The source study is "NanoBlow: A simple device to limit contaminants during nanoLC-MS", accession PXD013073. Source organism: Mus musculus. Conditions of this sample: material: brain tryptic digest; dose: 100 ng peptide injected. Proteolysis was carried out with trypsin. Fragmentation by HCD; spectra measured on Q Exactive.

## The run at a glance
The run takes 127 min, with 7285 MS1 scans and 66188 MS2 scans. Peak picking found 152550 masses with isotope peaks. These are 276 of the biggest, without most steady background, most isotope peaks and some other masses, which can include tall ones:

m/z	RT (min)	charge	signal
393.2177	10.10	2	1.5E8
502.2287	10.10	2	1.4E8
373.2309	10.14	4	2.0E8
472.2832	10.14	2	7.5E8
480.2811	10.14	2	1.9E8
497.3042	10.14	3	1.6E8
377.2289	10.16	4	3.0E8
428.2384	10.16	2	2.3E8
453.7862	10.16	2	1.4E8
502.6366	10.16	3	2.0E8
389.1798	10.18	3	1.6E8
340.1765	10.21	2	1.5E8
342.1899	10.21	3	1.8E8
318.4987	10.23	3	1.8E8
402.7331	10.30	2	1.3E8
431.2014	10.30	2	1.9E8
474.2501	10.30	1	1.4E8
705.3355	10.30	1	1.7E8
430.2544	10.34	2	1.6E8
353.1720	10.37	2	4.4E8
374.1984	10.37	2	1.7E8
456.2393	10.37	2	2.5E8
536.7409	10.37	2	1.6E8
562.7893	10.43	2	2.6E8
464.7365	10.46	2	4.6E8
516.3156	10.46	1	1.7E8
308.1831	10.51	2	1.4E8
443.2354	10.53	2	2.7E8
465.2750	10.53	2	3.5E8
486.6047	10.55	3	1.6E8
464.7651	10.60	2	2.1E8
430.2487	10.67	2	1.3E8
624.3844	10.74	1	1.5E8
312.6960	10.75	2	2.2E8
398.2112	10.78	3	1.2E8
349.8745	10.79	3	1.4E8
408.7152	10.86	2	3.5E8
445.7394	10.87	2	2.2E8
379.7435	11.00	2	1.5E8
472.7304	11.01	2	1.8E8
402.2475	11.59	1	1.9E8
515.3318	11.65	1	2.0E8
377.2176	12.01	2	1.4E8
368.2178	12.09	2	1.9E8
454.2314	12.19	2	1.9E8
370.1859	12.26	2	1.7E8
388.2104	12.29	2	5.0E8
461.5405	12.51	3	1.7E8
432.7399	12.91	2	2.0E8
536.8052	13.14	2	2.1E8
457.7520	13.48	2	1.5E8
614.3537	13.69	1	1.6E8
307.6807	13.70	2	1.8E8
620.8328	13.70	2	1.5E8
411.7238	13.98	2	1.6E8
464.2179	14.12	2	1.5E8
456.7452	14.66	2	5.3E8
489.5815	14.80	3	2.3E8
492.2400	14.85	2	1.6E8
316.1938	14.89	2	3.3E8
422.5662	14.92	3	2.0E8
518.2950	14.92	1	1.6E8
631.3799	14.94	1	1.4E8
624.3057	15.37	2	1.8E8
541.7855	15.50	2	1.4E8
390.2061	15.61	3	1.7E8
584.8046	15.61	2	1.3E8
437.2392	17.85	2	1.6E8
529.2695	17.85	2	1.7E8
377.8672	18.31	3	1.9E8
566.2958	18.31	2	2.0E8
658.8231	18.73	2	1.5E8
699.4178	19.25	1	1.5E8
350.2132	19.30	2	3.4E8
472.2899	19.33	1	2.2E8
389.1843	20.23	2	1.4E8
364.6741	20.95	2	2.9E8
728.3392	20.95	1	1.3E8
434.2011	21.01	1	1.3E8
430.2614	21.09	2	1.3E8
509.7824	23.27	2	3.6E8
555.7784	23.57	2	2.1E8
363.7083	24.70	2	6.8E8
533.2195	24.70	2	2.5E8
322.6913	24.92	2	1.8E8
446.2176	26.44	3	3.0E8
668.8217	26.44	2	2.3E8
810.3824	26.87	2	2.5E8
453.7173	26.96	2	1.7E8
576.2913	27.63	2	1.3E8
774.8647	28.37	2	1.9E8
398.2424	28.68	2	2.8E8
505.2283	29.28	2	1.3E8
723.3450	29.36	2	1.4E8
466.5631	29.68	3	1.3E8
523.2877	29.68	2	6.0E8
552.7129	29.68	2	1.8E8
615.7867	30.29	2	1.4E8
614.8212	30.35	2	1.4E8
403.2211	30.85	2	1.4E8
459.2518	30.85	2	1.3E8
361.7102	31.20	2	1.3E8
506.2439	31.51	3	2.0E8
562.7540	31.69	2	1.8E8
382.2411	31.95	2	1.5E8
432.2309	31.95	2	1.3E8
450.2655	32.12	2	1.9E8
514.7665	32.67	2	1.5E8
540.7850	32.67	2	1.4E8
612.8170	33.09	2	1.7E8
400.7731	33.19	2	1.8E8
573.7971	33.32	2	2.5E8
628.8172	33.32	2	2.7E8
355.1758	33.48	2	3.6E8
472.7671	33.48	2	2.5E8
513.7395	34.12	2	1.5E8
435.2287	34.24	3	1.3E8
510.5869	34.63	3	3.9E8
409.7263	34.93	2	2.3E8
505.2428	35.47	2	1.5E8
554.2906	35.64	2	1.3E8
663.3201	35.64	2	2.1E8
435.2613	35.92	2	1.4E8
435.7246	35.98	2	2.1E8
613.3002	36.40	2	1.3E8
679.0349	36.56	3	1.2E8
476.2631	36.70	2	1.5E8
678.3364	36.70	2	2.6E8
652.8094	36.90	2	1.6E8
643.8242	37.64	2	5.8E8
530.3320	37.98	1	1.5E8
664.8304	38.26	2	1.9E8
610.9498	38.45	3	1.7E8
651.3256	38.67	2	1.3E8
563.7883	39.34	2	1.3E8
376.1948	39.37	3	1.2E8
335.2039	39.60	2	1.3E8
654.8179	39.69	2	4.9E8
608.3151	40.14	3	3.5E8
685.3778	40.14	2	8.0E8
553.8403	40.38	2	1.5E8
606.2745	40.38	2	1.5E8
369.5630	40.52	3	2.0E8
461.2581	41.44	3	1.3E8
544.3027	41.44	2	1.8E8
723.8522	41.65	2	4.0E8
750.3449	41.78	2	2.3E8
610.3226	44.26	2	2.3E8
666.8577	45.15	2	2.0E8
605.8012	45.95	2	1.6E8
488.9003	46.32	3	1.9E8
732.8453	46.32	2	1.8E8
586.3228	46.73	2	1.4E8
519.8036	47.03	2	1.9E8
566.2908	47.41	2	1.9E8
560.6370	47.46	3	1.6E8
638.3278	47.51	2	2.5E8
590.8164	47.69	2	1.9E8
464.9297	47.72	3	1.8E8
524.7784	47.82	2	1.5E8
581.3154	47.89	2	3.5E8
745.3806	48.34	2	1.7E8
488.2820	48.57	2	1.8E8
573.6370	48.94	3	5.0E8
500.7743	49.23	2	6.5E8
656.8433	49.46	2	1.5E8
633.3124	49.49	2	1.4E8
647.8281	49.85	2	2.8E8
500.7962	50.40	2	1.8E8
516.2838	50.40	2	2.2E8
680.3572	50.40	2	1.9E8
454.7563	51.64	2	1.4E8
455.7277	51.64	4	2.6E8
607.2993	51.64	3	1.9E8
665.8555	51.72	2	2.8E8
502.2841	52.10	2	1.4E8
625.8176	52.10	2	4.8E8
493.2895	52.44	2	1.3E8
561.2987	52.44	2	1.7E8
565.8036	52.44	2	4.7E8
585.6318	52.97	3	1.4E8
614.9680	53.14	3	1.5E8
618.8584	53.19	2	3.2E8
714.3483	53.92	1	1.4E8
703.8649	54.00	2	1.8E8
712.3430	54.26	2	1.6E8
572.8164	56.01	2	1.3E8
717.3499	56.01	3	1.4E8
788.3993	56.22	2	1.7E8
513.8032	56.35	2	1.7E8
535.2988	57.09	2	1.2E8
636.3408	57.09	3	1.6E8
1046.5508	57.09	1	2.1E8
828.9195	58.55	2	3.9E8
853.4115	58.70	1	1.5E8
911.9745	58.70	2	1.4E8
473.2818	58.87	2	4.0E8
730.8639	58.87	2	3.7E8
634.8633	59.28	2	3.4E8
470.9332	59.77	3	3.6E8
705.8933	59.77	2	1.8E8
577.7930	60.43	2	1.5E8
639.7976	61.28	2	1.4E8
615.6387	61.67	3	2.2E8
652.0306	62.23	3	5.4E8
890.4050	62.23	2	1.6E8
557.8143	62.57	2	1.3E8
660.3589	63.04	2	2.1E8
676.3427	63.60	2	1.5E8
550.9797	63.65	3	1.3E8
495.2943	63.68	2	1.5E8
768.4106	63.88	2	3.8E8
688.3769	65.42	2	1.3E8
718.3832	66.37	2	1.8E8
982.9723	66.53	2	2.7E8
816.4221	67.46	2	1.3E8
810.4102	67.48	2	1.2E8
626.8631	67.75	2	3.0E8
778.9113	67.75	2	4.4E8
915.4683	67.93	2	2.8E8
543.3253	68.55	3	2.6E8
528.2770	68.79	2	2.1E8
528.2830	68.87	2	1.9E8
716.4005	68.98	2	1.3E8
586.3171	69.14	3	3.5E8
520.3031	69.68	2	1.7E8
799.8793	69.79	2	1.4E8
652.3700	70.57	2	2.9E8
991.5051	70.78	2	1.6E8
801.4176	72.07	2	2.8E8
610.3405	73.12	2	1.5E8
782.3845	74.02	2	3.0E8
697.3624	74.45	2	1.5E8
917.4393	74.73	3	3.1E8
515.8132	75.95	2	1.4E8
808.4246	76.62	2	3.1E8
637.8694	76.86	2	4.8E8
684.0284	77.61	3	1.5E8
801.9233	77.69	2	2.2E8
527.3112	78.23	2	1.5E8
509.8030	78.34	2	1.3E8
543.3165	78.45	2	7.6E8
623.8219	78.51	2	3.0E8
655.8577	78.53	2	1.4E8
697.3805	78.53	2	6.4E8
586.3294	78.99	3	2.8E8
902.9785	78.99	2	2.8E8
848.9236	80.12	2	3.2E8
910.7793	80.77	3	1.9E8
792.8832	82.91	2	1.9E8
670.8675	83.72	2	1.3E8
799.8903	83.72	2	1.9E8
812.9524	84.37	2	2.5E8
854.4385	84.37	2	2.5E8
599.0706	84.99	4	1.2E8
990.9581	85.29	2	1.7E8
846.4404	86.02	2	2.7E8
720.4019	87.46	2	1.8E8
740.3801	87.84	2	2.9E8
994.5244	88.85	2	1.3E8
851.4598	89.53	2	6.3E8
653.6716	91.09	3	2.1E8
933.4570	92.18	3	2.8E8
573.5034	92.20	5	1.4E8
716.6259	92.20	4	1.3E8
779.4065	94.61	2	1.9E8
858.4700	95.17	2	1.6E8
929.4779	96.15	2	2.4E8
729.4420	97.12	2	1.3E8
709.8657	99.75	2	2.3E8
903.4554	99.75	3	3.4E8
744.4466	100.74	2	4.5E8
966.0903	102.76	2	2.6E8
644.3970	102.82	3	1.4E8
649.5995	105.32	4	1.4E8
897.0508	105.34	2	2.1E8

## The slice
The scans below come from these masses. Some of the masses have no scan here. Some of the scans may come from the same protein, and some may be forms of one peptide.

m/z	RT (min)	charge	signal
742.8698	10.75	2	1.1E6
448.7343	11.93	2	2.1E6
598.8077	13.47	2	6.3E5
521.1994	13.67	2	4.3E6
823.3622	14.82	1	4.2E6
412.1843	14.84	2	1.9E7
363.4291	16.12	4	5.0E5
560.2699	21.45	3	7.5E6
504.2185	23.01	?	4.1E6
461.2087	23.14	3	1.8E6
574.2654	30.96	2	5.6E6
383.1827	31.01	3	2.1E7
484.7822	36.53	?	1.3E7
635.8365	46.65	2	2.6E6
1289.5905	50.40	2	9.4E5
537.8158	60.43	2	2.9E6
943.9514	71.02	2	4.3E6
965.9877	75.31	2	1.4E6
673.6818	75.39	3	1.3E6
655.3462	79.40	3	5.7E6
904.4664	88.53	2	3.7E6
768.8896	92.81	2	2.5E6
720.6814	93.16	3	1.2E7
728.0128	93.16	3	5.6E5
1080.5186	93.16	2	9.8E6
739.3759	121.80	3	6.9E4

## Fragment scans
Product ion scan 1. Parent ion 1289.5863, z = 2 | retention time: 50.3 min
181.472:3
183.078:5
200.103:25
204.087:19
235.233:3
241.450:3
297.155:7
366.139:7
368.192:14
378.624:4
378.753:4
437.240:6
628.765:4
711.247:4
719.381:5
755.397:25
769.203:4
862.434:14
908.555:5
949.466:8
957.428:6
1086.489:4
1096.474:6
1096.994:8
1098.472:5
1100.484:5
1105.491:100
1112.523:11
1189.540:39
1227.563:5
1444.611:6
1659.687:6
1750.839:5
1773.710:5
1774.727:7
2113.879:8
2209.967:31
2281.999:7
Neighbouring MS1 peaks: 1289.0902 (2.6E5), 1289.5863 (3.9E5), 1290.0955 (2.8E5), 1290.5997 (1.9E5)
Leading candidate: AQPAPPELNSESEDYSPSSSETVR at M+1
Match probability: 90%
Protein: Serine/threonine-protein kinase DCLK1 (Dclk1, Q9JLM8)
Fragment ions:
  862.43 y8
  949.47 y9
  1112.52 y10
  1227.56 y11
  1659.69 y15
  1773.71 y16
  2209.97 y20
  1105.49 y20++
  1189.54 y22++
  200.10 b2
  297.16 b3
  368.19 b4
  1096.47 y20-H2O++
  1096.99 y20-NH3++
  183.08 b2-NH3
  437.24 int. PPEL
  1774.73 y16 isotope

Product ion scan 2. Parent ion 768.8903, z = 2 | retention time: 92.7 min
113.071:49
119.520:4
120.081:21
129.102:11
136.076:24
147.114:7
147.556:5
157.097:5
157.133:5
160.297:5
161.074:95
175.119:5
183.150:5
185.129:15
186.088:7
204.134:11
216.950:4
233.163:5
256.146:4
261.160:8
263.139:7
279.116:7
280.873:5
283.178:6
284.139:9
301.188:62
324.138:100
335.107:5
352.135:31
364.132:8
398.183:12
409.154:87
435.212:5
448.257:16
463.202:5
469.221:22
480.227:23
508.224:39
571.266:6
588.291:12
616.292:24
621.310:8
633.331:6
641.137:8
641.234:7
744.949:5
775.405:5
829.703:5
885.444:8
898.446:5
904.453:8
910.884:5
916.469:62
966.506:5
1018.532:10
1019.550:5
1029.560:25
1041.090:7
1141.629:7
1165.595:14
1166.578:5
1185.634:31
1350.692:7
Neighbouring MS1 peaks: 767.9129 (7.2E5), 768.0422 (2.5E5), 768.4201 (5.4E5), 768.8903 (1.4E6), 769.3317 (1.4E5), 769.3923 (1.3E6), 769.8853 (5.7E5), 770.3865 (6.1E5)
Leading candidate: (cam)-MYGVLPWNAFPGK
Match probability: 70%
Protein: Myelin proteolipid protein (Plp1, P60202), if the peptide is right
Fragment ions:
  147.11 y1
  204.13 y2
  301.19 y3
  448.26 y4
  633.33 y6
  916.47 y8
  1029.56 y9
  1185.63 y11
  352.14 b2
  409.15 b3
  508.22 b4
  621.31 b5
  904.45 b7
  129.10 y1-H2O
  283.18 y3-H2O
  161.07 a1
  324.14 a2
  480.23 a4
  157.10 int. GV
  186.09 int. NA
  256.15 int. PW-CO
  284.14 int. PW
  398.18 int. PWN
  469.22 int. PWNA
  616.29 int. PWNAF
  120.08 immonium F
  136.08 immonium Y

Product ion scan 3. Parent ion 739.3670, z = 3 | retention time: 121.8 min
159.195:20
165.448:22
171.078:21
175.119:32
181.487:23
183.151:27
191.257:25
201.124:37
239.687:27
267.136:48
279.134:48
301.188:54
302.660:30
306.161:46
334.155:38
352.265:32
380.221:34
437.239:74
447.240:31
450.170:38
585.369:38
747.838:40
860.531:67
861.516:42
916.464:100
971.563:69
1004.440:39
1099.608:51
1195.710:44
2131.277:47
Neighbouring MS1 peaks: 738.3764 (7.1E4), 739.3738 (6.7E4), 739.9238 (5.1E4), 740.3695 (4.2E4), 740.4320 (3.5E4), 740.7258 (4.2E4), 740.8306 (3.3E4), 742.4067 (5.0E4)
Leading candidate: not identified

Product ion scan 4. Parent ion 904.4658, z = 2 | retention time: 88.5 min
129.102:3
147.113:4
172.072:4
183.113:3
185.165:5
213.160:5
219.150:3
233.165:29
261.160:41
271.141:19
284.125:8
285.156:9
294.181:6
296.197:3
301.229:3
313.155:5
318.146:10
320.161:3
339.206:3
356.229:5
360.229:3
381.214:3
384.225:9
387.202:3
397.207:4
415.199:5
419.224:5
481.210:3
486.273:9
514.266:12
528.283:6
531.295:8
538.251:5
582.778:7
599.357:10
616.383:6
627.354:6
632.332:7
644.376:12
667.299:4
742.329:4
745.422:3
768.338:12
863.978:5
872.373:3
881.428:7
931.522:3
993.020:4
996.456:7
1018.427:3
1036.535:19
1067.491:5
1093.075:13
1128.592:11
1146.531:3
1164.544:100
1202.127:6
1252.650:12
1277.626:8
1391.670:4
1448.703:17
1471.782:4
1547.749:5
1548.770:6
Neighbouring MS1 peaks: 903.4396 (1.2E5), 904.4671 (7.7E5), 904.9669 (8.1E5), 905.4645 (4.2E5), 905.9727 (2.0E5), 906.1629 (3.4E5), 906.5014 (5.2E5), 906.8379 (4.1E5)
Leading candidate: LFVGNLPADITEDEFK
Match probability: 99%
Protein: Splicing factor, proline- and glutamine-rich (Sfpq, Q8VIJ6)
Fragment ions:
  147.11 y1
  294.18 y2
  538.25 y4
  667.30 y5
  768.34 y6
  881.43 y7
  996.46 y8
  1067.49 y9
  1164.54 y10
  582.78 y10++
  1277.63 y11
  1391.67 y12
  1448.70 y13
  1547.75 y14
  261.16 b2
  360.23 b3
  531.30 b5
  644.38 b6
  129.10 y1-H2O
  1146.53 y10-H2O
  514.27 b5-NH3
  627.35 b6-NH3
  1252.65 b12-H2O
  233.17 a2
  616.38 a6
  172.07 int. GN
  271.14 int. VGN
  284.13 int. PAD
  285.16 int. GNL
  384.23 int. VGNL
  397.21 int. LPAD

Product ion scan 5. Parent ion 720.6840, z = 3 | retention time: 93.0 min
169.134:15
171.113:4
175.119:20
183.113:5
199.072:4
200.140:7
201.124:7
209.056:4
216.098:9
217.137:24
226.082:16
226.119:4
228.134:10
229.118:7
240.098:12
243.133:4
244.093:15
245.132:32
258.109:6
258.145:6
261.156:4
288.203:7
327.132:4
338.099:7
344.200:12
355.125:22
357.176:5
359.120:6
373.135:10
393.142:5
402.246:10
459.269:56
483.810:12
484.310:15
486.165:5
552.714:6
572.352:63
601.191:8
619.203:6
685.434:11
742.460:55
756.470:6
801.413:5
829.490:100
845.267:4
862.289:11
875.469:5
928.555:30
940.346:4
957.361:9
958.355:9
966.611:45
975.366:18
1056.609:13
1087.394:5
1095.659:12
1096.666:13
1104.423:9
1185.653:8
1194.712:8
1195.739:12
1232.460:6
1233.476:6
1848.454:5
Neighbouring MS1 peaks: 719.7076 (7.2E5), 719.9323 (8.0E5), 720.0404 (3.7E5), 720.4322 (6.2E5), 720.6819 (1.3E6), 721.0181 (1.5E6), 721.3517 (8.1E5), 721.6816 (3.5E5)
Leading candidate: ENEMDENLEQVSGIIGNLR
Match probability: 99%
Protein: Synaptosomal-associated protein 25 (Snap25, P60879)
Fragment ions:
  175.12 y1
  288.20 y2
  402.25 y3
  459.27 y4
  572.35 y5
  685.43 y6
  742.46 y7
  829.49 y8
  928.56 y9
  1056.61 y10
  1185.65 y11
  244.09 b2
  373.14 b3
  619.20 b5
  862.29 b7
  975.37 b8
  1104.42 b9
  1232.46 b10
  226.08 b2-H2O
  355.13 b3-H2O
  486.17 b4-H2O
  601.19 b5-H2O
  845.27 b7-NH3
  957.36 b8-H2O
  958.36 b8-NH3
  1087.39 b9-NH3
  216.10 a2
  171.11 int. GI
  200.14 int. NL-CO
  228.13 int. NL
  240.10 int. EQ-H2O
  243.13 int. LE
  258.11 int. EQ
  258.15 int. SGI
  357.18 int. ENL
  359.12 int. DEN
Further peaks fit a co-eluting peptide: LMVEPLQNILIR, 2+, precursor 719.93. Ions: b2 245.13, b3 344.20, y6 756.47, y8 966.61, y9 1095.66

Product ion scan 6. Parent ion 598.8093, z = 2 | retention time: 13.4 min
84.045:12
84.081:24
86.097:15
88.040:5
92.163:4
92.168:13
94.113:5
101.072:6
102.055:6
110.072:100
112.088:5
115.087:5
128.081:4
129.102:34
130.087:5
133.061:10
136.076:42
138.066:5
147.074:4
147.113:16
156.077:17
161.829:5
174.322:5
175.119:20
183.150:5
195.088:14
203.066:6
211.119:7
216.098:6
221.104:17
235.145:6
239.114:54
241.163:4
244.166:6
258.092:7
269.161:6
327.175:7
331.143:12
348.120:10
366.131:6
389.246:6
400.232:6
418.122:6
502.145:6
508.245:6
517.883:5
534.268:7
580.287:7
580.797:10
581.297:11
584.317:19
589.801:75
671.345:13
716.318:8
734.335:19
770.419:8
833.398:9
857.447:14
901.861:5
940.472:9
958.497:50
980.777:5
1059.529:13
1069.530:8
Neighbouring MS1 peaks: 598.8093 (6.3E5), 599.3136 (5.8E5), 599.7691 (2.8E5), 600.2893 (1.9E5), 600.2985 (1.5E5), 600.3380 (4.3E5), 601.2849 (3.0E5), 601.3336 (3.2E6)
Leading candidate: HTTSVSPSPAGR
Match probability: 99%
Protein: Dedicator of cytokinesis protein 4 (Dock4, P59764)
Fragment ions:
  175.12 y1
  400.23 y4
  584.32 y6
  671.35 y7
  770.42 y8
  857.45 y9
  958.50 y10
  1059.53 y11
  239.11 b2
  327.18 y7-H2O++
  940.47 y10-H2O
  221.10 b2-H2O
  508.25 b5-H2O
  211.12 a2
  589.80 prec-H2O++
  110.07 immonium H
  112.09 immonium R-NH3

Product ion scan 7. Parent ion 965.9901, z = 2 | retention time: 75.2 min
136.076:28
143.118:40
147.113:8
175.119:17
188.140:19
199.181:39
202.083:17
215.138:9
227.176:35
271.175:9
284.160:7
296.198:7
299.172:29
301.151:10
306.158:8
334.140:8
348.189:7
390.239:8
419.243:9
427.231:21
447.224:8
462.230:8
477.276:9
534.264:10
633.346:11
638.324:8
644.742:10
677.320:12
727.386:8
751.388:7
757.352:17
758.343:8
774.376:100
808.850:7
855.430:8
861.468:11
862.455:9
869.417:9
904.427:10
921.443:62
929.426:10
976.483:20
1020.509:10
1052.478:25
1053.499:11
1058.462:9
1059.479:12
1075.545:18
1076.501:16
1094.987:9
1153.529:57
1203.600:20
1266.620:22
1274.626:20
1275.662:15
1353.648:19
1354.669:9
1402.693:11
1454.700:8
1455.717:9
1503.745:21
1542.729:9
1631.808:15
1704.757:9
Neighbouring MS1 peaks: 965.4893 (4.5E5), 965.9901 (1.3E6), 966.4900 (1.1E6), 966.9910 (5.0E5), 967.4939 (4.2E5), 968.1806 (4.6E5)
Leading candidate: LIYSTSLTMFPTNNNSK
Match probability: 99%
Protein: NADH-ubiquinone oxidoreductase chain 2 (mt-Nd2, P03893)
Fragment ions:
  147.11 y1
  348.19 y3
  462.23 y4
  677.32 y6
  774.38 y7
  921.44 y8
  1052.48 y9
  1153.53 y10
  1266.62 y11
  1353.65 y12
  1454.70 y13
  227.18 b2
  390.24 b3
  477.28 b4
  757.35 y7-NH3
  904.43 y8-NH3
  861.47 b8-H2O
  199.18 a2
  202.08 int. NS
  215.14 int. LT
  136.08 immonium Y

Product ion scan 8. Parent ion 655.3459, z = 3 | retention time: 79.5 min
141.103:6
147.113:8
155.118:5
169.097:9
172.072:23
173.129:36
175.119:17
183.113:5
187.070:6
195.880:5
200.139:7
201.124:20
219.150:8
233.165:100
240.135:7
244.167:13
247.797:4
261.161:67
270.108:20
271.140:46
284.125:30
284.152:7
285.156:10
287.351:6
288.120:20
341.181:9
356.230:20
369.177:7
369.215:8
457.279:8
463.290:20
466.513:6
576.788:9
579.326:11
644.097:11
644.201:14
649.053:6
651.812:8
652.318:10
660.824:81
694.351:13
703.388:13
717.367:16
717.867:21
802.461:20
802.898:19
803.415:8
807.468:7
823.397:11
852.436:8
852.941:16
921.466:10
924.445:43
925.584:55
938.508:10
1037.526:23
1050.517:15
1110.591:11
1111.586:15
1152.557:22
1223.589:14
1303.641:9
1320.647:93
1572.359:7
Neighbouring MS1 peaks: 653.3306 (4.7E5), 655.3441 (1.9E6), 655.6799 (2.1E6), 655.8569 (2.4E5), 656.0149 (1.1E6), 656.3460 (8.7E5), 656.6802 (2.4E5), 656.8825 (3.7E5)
Compared with scan 4, the neutral mass is about 156.10 Da heavier. The peaks in common include that scan's b2. Shifted by that mass: that scan's y4 to 694.35 (y5 here), y5 to 823.40 (y6 here), y6 to 924.45 (y7 here), y7 to 1037.53 (y8 here), y8 to 1152.56 (y9 here).
Leading candidate: LFVGNLPADITEDEFKR
Match probability: 99%
Protein: Splicing factor, proline- and glutamine-rich (Sfpq, Q8VIJ6)
Fragment ions:
  175.12 y1
  579.33 y4
  694.35 y5
  823.40 y6
  924.45 y7
  1037.53 y8
  1152.56 y9
  576.79 y9++
  1223.59 y10
  1320.65 y11
  660.82 y11++
  717.37 y12++
  802.90 y14++
  852.44 y15++
  261.16 b2
  652.32 y11-NH3++
  233.17 a2
  141.10 int. PA-CO
  169.10 int. PA
  172.07 int. GN
  187.07 int. AD
  271.14 int. VGN
  284.13 int. PAD
  285.16 int. GNL
  717.87 y12++ isotope
  852.94 y15++ isotope

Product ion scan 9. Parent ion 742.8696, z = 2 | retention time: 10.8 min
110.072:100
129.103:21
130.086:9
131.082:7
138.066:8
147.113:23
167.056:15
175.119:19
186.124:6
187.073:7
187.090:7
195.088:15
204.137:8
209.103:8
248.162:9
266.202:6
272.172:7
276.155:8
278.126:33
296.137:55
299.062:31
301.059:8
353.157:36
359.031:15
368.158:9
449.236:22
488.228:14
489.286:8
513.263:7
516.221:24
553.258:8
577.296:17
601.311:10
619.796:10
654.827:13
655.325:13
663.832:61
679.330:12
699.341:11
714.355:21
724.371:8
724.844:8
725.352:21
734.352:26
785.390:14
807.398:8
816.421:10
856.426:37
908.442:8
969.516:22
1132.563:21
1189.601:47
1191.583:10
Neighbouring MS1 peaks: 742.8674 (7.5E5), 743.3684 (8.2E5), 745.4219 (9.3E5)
Leading candidate: SAHGYIAAHQSNTK
Match probability: 99%
Protein: Serine/threonine-protein kinase PAK 3 (Pak3, Q61036)
Fragment ions:
  147.11 y1
  248.16 y2
  449.24 y4
  577.30 y5
  714.36 y6
  785.39 y7
  856.43 y8
  969.52 y9
  1132.56 y10
  1189.60 y11
  663.83 y12++
  699.34 y13++
  296.14 b3
  353.16 b4
  516.22 b5
  908.44 b9
  129.10 y1-H2O
  130.09 y1-NH3
  654.83 y12-H2O++
  655.33 y12-NH3++
  278.13 b3-H2O
  553.26 b11-H2O++
  131.08 a2
  488.23 a5
  734.35 prec-NH3++
  195.09 int. HG
  209.10 int. AH
  110.07 immonium H

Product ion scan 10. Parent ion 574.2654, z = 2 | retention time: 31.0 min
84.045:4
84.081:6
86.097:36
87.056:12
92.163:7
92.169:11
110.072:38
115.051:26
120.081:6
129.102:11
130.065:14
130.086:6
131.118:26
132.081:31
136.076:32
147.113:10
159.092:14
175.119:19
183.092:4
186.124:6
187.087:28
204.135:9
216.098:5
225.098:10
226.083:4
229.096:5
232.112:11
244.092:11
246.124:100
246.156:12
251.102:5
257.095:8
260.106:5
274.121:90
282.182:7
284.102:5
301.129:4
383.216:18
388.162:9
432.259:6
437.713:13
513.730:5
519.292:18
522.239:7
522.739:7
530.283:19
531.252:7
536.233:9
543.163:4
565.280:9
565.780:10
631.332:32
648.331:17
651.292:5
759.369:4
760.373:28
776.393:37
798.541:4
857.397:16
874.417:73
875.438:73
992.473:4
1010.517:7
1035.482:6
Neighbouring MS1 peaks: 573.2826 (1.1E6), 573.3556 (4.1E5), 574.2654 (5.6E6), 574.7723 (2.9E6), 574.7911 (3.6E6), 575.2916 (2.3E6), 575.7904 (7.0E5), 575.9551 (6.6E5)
Leading candidate: SWNETFHAR
Match probability: 99%
Protein: ATP synthase peripheral stalk subunit d, mitochondrial (Atp5pd, Q9DCX2)
Fragment ions:
  175.12 y1
  246.16 y2
  383.22 y3
  530.28 y4
  631.33 y5
  760.37 y6
  874.42 y7
  437.71 y7++
  274.12 b2
  388.16 b3
  857.40 y7-NH3
  522.24 y8-NH3++
  246.12 a2
  216.10 int. NE-CO
  226.08 int. NE-H2O
  244.09 int. NE
  301.13 int. WN
  84.05 immonium E-H2O
  87.06 immonium N
  110.07 immonium H
  120.08 immonium F
  159.09 immonium W
  522.74 y8-NH3++ isotope
Further peaks fit a co-eluting peptide: LC(cam)VQESASVR, 2+, precursor 574.79. Ions: y4 432.26, y5 519.29, y6 648.33, y7 776.39

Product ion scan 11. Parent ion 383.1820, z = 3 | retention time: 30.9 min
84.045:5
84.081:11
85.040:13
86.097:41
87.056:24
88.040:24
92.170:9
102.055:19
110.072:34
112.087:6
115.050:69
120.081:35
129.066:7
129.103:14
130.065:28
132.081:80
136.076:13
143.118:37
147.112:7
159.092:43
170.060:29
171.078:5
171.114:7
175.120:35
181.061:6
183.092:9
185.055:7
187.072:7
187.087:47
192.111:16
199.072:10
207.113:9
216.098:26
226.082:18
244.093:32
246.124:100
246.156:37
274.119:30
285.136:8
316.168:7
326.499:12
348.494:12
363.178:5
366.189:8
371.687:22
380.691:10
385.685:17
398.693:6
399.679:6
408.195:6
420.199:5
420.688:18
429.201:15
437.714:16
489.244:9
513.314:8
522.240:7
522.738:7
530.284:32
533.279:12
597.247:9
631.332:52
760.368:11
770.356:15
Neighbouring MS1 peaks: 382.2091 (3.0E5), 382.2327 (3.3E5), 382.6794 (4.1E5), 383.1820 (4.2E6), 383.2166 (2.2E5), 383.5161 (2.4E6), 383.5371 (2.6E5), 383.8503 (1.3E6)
The same neutral mass as scan 10, in a different charge state and at about the same time. Recurring here: scan 10's b2, y1, y2, y4, y5, y6 and y7++.
Leading candidate: SWNETFHAR
Match probability: 99%
Protein: ATP synthase peripheral stalk subunit d, mitochondrial (Atp5pd, Q9DCX2)
Fragment ions:
  175.12 y1
  246.16 y2
  192.11 y3++
  530.28 y4
  631.33 y5
  316.17 y5++
  760.37 y6
  380.69 y6++
  437.71 y7++
  274.12 b2
  366.19 y3-NH3
  371.69 y6-H2O++
  429.20 y7-NH3++
  522.24 y8-NH3++
  246.12 a2
  84.05 immonium E-H2O
  87.06 immonium N
  102.06 immonium E
  110.07 immonium H
  112.09 immonium R-NH3
  120.08 immonium F
  159.09 immonium W
  522.74 y8-NH3++ isotope

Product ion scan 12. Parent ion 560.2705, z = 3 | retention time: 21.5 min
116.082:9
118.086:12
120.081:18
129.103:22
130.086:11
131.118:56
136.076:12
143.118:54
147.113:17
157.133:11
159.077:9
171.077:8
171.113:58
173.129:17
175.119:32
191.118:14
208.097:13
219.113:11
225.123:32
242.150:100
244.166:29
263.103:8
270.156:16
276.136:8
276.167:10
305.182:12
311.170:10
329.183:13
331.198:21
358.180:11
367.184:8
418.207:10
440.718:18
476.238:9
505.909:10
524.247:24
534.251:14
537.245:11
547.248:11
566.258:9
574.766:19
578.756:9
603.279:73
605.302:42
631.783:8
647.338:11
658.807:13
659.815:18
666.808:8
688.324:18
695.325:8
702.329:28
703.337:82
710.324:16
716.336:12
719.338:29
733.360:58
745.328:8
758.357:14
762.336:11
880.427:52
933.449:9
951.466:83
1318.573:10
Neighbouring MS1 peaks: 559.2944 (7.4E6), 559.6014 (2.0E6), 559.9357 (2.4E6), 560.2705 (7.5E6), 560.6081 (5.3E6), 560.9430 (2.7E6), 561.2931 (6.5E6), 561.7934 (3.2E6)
Leading candidate: VYNVDGPSNNATGQSR
Match probability: 35%
Protein: Vang-like protein 1 (Vangl1, Q80Z96), if the peptide is right
Fragment ions:
  175.12 y1
  733.36 y7
  367.18 y7++
  716.34 y7-NH3
  358.18 y7-H2O++
  136.08 immonium Y

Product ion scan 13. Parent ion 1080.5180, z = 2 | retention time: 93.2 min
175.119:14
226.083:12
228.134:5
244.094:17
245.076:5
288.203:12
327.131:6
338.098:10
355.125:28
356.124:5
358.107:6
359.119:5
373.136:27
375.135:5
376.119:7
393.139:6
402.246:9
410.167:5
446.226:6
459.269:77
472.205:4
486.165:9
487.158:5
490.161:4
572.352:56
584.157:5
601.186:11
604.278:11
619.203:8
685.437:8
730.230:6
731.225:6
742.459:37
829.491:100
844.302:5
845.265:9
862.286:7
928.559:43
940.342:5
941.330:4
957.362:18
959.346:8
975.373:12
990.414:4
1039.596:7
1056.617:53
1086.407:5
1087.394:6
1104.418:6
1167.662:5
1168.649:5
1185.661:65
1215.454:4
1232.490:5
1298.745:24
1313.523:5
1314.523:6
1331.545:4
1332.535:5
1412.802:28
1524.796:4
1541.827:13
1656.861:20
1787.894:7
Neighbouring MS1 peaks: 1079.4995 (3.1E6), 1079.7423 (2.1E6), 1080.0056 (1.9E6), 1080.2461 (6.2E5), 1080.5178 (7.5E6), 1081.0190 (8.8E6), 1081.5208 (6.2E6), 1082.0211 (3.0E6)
The same neutral mass as scan 5, at another charge and at about the same time. Shared peaks include scan 5's y4, y5, y6, y7, y8, y9, y10 and y11.
Leading candidate: ENEMDENLEQVSGIIGNLR
Match probability: 99%
Protein: Synaptosomal-associated protein 25 (Snap25, P60879)
Fragment ions:
  175.12 y1
  288.20 y2
  402.25 y3
  459.27 y4
  572.35 y5
  685.44 y6
  742.46 y7
  829.49 y8
  928.56 y9
  1056.62 y10
  1185.66 y11
  1298.75 y12
  1541.83 y14
  1656.86 y15
  1787.89 y16
  244.09 b2
  373.14 b3
  619.20 b5
  862.29 b7
  975.37 b8
  1104.42 b9
  1331.55 b11
  1039.60 y10-NH3
  1524.80 y14-NH3
  226.08 b2-H2O
  355.13 b3-H2O
  486.17 b4-H2O
  730.23 b6-H2O
  731.23 b6-NH3
  845.27 b7-NH3
  957.36 b8-H2O
  1086.41 b9-H2O
  1087.39 b9-NH3
  1215.45 b10-NH3
  1313.52 b11-H2O
  1314.52 b11-NH3
  228.13 int. NL
  245.08 int. DE
  358.11 int. EMD-H2O
  359.12 int. DEN
  375.14 int. NEM
  376.12 int. EMD
  472.21 int. DENL
  490.16 int. NEMD

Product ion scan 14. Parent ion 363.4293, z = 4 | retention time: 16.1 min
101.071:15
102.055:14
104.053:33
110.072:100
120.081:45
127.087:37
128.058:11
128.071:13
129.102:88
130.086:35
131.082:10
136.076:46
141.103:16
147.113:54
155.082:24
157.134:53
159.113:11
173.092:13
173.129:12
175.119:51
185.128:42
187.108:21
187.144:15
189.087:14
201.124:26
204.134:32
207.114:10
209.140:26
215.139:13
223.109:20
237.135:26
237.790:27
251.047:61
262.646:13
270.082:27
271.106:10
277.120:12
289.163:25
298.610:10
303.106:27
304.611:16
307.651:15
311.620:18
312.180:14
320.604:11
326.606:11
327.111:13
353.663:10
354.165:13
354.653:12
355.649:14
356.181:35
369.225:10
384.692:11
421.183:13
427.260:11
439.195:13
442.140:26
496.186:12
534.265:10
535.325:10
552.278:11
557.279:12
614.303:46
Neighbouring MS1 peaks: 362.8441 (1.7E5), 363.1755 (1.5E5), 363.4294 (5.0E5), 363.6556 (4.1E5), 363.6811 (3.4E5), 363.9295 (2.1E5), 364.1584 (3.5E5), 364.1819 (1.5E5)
Leading candidate: AEHTLMGPGGSTHR
Match probability: 99%
Protein: ARF GTPase-activating protein GIT1 (Git1, Q68FF6)
Fragment ions:
  175.12 y1
  312.18 y2
  207.11 y3++
  557.28 y5
  614.30 y6
  307.65 y6++
  356.18 y7++
  237.79 y7+++
  384.69 y8++
  439.20 b4
  552.28 b5
  421.18 b4-H2O
  534.27 b5-H2O
  173.09 a2
  102.06 immonium E
  104.05 immonium M
  110.07 immonium H

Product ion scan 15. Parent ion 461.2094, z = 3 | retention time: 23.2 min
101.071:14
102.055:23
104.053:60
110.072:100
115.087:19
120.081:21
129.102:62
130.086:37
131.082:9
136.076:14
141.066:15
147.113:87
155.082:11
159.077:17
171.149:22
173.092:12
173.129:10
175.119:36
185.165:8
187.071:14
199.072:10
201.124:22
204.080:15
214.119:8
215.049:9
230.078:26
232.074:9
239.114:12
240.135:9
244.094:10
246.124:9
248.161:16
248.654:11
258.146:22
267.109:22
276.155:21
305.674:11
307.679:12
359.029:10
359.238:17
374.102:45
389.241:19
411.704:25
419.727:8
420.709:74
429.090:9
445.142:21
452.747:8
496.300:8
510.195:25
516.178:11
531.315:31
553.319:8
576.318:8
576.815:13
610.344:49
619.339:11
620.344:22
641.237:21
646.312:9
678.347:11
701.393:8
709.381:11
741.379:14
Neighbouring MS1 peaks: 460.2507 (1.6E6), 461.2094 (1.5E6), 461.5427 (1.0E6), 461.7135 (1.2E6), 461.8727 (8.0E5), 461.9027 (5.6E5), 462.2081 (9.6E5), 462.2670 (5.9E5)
Leading candidate: HEAGDMMGGHAIR
Match probability: 99%
Protein: Cathepsin B (Ctsb, P10605)
Fragment ions:
  175.12 y1
  359.24 y3
  496.30 y4
  248.65 y4++
  553.32 y5
  610.34 y6
  305.67 y6++
  741.38 y7
  267.11 b2
  510.20 b5
  641.24 b6
  239.11 a2
  244.09 int. AGD
  102.06 immonium E
  104.05 immonium M
  110.07 immonium H

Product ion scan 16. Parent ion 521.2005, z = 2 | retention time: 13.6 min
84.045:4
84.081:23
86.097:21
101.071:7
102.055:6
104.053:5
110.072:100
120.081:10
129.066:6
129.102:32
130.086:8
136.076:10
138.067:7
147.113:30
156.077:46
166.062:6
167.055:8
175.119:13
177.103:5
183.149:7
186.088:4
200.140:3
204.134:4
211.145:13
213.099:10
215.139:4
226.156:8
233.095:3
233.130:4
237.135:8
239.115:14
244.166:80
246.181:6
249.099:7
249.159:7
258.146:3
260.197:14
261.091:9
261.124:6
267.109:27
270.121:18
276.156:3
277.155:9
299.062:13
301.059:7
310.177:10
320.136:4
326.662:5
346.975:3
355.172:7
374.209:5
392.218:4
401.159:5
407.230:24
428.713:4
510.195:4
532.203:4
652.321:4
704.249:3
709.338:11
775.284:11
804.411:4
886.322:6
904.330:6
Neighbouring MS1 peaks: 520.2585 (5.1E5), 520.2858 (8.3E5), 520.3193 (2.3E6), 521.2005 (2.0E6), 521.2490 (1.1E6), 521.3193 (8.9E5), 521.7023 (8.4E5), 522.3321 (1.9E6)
Relative to scan 15, this peptide measures about 340.22 Da lighter. Shared peaks include that scan's b2 and b5. Shifted by that mass: scan 15's y4 to 156.08 (y1 here), y5 to 213.10 (y2 here), y6 to 270.12 (y3 here), y7 to 401.16 (y4 here).
Leading candidate: HEAGDMMGGH
Match probability: 99%
Protein: Cathepsin B (Ctsb, P10605)
Fragment ions:
  156.08 y1
  213.10 y2
  270.12 y3
  401.16 y4
  532.20 y5
  704.25 y7
  775.28 y8
  904.33 y9
  267.11 b2
  510.20 b5
  886.32 b9
  138.07 y1-H2O
  249.10 b2-H2O
  320.14 b3-H2O
  239.12 a2
  84.05 immonium E-H2O
  102.06 immonium E
  104.05 immonium M
  110.07 immonium H

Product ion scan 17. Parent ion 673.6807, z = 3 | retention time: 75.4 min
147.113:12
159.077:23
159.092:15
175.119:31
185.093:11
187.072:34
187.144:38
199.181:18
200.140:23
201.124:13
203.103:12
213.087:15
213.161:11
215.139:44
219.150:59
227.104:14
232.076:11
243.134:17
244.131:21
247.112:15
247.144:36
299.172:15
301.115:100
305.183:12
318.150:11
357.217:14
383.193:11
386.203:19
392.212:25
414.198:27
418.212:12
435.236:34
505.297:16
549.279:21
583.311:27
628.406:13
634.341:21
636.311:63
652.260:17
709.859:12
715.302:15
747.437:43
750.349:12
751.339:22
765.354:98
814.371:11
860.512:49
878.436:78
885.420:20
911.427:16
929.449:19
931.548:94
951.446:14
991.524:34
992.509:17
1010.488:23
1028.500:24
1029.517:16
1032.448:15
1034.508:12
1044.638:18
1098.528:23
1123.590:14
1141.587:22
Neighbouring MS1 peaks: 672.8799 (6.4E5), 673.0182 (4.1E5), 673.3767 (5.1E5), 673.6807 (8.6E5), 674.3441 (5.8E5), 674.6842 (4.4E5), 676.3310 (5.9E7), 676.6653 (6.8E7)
Leading candidate: KDPELW(ox)GSVLLESNPYR
Match probability: 70%
Protein: Clathrin heavy chain 1 (Cltc, Q68FD5), if the peptide is right
Fragment ions:
  175.12 y1
  435.24 y3
  549.28 y4
  636.31 y5
  765.35 y6
  878.44 y7
  991.52 y8
  244.13 b2
  583.31 b5
  1028.50 b9
  1141.59 b10
  418.21 y3-NH3
  709.86 y12-H2O++
  227.10 b2-NH3
  911.43 b8-H2O
  1010.49 b9-H2O
  1123.59 b10-H2O
  357.22 int. GSVL
  159.09 immonium W

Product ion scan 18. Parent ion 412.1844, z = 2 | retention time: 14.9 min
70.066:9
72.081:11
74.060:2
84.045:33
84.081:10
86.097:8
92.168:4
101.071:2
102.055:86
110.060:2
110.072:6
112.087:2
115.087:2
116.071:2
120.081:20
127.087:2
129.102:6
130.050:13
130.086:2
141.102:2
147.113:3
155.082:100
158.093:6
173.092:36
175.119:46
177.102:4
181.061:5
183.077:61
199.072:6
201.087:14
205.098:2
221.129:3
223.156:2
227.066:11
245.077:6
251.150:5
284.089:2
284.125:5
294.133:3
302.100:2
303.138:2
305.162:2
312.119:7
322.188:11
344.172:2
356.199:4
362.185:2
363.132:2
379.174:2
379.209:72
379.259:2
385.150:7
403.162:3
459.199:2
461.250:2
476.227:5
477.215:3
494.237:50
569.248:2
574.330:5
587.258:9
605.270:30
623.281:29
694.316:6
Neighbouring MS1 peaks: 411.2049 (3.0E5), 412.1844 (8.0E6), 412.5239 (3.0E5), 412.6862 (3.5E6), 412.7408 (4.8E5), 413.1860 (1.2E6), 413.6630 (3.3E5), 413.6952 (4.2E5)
Leading candidate: EAEDGFR
Match probability: 99%
Protein: Protein kinase C and casein kinase substrate in neurons protein 1 (Pacsin1, Q61644) (or a close relative)
Fragment ions:
  175.12 y1
  322.19 y2
  379.21 y3
  494.24 y4
  623.28 y5
  694.32 y6
  201.09 b2
  158.09 y1-NH3
  305.16 y2-NH3
  362.19 y3-NH3
  476.23 y4-H2O
  477.22 y4-NH3
  605.27 y5-H2O
  303.14 y5-H2O++
  183.08 b2-H2O
  312.12 b3-H2O
  102.06 a1
  173.09 a2
  177.10 int. GF-CO
  205.10 int. GF
  227.07 int. ED-H2O
  245.08 int. ED
  284.09 int. EDG-H2O
  302.10 int. EDG
  84.05 immonium E-H2O
  112.09 immonium R-NH3
  120.08 immonium F

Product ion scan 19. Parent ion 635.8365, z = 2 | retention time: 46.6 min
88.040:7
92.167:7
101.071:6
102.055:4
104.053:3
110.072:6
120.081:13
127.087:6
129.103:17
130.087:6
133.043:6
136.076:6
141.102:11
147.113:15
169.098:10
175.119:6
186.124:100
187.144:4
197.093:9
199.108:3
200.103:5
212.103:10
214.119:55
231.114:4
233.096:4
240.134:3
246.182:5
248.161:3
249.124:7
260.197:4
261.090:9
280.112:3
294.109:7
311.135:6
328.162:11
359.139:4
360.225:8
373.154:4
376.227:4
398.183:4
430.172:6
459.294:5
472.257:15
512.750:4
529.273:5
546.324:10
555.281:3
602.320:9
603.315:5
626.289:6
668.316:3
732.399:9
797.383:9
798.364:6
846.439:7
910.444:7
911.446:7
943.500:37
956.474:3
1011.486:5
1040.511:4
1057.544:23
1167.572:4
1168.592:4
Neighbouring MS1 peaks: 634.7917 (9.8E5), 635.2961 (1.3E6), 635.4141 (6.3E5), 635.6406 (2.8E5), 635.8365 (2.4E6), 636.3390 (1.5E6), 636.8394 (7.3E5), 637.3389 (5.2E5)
Leading candidate: NVNPNWSVNVK
Match probability: 99%
Protein: Serine/threonine-protein kinase DCLK1 (Dclk1, Q9JLM8) (or a close relative)
Fragment ions:
  147.11 y1
  246.18 y2
  360.23 y3
  459.29 y4
  546.32 y5
  732.40 y6
  846.44 y7
  943.50 y8
  472.26 y8++
  1057.54 y9
  529.27 y9++
  214.12 b2
  328.16 b3
  911.45 b8
  129.10 y1-H2O
  130.09 y1-NH3
  1040.51 y9-NH3
  197.09 b2-NH3
  311.14 b3-NH3
  186.12 a2
  212.10 int. NP
  398.18 int. PNW

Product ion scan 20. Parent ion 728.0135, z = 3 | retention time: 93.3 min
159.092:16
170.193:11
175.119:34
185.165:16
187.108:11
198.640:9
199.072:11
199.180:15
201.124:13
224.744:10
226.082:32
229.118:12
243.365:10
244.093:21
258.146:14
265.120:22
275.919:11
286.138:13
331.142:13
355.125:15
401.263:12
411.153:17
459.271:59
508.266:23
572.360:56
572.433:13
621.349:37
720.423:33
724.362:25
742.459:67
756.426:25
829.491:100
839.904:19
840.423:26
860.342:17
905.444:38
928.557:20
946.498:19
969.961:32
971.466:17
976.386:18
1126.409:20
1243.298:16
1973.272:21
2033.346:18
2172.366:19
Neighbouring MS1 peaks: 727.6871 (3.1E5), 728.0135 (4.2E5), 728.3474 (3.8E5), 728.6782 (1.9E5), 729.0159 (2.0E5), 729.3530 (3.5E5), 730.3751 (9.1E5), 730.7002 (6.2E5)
Compared with scan 5, the neutral mass is about 21.99 Da heavier. Shared peaks include that scan's b2, y1, y4, y5, y7, y8 and y9. Shifted by that mass: that scan's b9 to 1126.41.
Leading candidate: ENEMDENLEQVSGIIGNLR with a sodium ion in place of a proton (+21.982 Da) (unlocalised)
Match probability: 90%
Protein: Synaptosomal-associated protein 25 (Snap25, P60879)
Fragment ions:
  175.12 y1
  459.27 y4
  572.36 y5
  742.46 y7
  829.49 y8
  928.56 y9
  905.44 y16++
  969.96 y17++
  244.09 b2
  1126.41 b9
  226.08 b2-H2O
  355.13 b3-H2O
  187.11 int. VS
  258.15 int. SGI

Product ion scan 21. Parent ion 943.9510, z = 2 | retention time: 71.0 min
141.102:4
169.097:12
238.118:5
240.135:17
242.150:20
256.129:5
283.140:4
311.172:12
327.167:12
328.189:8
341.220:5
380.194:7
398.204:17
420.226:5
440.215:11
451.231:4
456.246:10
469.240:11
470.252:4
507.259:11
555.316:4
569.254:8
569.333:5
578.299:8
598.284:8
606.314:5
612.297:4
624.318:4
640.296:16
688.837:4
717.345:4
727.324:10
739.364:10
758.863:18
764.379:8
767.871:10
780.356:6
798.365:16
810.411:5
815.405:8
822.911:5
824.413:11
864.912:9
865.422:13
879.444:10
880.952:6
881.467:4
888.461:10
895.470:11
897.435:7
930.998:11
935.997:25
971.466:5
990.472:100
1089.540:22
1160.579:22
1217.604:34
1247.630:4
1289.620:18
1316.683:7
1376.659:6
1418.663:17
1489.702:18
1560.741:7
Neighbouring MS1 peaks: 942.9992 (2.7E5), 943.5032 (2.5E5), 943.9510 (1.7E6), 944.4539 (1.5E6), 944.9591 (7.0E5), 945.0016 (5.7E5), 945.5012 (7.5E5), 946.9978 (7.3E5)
Leading candidate: ASPAAAEEAVPEWASC(cam)LK
Match probability: 99%
Protein: Synaptopodin (Synpo, Q8CC35)
Fragment ions:
  420.23 y3
  507.26 y4
  578.30 y5
  764.38 y6
  990.47 y8
  1089.54 y9
  1160.58 y10
  1289.62 y11
  1418.66 y12
  1489.70 y13
  1560.74 y14
  864.91 y16++
  256.13 b3
  327.17 b4
  398.20 b5
  469.24 b6
  598.28 b7
  727.32 b8
  798.37 b9
  897.44 b10
  238.12 b3-H2O
  380.19 b5-H2O
  451.23 b6-H2O
  780.36 b9-H2O
  141.10 int. PA-CO
  169.10 int. PA
  240.14 int. PAA
  311.17 int. PAAA
  440.22 int. PAAAE
  569.25 int. PAAAEE

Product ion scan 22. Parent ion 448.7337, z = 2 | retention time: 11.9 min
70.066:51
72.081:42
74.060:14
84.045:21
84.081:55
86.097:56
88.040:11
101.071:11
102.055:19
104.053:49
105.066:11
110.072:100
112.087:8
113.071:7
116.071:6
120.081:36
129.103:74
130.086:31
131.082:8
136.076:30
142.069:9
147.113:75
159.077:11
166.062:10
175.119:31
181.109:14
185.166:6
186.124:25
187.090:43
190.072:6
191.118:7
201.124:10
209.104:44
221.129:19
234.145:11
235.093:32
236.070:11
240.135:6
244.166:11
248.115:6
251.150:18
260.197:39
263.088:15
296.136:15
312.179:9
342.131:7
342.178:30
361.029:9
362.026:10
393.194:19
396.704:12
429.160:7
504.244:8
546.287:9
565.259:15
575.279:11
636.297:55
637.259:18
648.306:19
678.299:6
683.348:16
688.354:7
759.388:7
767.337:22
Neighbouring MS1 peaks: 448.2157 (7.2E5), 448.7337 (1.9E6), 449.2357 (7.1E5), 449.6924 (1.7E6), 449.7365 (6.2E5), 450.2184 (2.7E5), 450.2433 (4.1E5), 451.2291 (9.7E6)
Leading candidate: HASPEDIK
Match probability: 99%
Protein: DnaJ homolog subfamily B member 6 (Dnajb6, O54946)
Fragment ions:
  147.11 y1
  260.20 y2
  688.35 y6
  759.39 y7
  209.10 b2
  296.14 b3
  637.26 b6
  129.10 y1-H2O
  130.09 y1-NH3
  181.11 a2
  342.13 int. PED
  429.16 int. SPED
  70.07 immonium P
  84.05 immonium E-H2O
  84.08 immonium K-NH3
  86.10 immonium L/I
  88.04 immonium D
  102.06 immonium E
  110.07 immonium H

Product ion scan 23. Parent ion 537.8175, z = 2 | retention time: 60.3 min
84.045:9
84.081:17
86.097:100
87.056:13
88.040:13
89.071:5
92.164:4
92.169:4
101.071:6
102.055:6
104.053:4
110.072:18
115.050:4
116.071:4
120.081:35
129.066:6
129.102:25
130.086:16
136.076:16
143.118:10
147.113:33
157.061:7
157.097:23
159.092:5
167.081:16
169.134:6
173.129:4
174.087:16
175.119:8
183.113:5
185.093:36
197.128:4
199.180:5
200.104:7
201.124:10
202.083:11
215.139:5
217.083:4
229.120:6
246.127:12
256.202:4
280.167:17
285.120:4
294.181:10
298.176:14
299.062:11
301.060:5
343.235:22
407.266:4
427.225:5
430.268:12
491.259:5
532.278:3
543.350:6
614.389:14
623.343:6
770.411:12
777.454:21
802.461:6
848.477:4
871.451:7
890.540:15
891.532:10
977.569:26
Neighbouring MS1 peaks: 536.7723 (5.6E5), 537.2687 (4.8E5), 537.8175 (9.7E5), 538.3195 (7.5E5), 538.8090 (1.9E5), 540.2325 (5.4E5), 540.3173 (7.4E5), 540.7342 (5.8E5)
Leading candidate: PSLYALSPVK
Match probability: 99%
Protein: Synaptopodin (Synpo, Q8CC35)
Fragment ions:
  147.11 y1
  343.24 y3
  430.27 y4
  543.35 y5
  614.39 y6
  777.45 y7
  890.54 y8
  977.57 y9
  185.09 b2
  298.18 b3
  532.28 b5
  129.10 y1-H2O
  130.09 y1-NH3
  167.08 b2-H2O
  280.17 b3-H2O
  157.10 a2
  169.13 int. PV-CO
  173.13 int. SL-CO
  183.11 int. SL-H2O
  197.13 int. PV
  201.12 int. SL
  84.08 immonium K-NH3
  86.10 immonium L/I
  136.08 immonium Y

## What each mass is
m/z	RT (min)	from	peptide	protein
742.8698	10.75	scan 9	SAHGYIAAHQSNTK	Pak3
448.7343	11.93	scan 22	HASPEDIK	Dnajb6
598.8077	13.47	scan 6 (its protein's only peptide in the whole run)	HTTSVSPSPAGR	Dock4 (rests on one peptide)
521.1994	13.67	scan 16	HEAGDMMGGH	Ctsb
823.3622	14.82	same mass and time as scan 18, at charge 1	EAEDGFR	Pacsin1 (or a close relative)
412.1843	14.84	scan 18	EAEDGFR	Pacsin1 (or a close relative)
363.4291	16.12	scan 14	AEHTLMGPGGSTHR	Git1
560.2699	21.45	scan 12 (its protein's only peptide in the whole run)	VYNVDGPSNNATGQSR (only a guess)	Vangl1, if the peptide is right (rests on one peptide)
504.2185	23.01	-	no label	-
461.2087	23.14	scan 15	HEAGDMMGGHAIR	Ctsb
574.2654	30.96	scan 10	SWNETFHAR	Atp5pd
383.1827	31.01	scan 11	SWNETFHAR	Atp5pd
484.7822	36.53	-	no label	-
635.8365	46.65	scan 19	NVNPNWSVNVK	Dclk1 (or a close relative)
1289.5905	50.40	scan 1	AQPAPPELNSESEDYSPSSSETVR at M+1	Dclk1
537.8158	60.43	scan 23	PSLYALSPVK	Synpo
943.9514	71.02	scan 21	ASPAAAEEAVPEWASC(cam)LK	Synpo
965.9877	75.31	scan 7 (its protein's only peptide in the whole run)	LIYSTSLTMFPTNNNSK	mt-Nd2 (rests on one peptide)
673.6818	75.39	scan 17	KDPELW(ox)GSVLLESNPYR (uncertain)	Cltc, if the peptide is right
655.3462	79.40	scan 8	LFVGNLPADITEDEFKR	Sfpq
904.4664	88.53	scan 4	LFVGNLPADITEDEFK	Sfpq
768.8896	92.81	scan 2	(cam)-MYGVLPWNAFPGK (uncertain)	Plp1, if the peptide is right
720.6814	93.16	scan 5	ENEMDENLEQVSGIIGNLR	Snap25
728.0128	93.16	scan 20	ENEMDENLEQVSGIIGNLR and a sodium ion in place of a proton (+21.982 Da), position not fixed by the fragments	Snap25
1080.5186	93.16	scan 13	ENEMDENLEQVSGIIGNLR	Snap25
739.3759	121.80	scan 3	no label	-

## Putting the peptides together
- Scans 1 and 19: 2 peptides of Serine/threonine-protein kinase DCLK1 (Dclk1, Q9JLM8). These scans cover residues 145-155 and 727-750 of its 756 residues. 1 of the peptides could also come from a close relative.
- Scans 4 and 8: 2 peptides of Splicing factor, proline- and glutamine-rich (Sfpq, Q8VIJ6). These scans cover residues 291-307 of its 699 residues.
- Scans 15 and 16: 2 peptides of Cathepsin B (Ctsb, P10605). These scans cover residues 269-281 of its 339 residues.
- Scans 21 and 23: 2 peptides of Synaptopodin (Synpo, Q8CC35). These scans cover residues 671-688 and 799-808 of its 929 residues.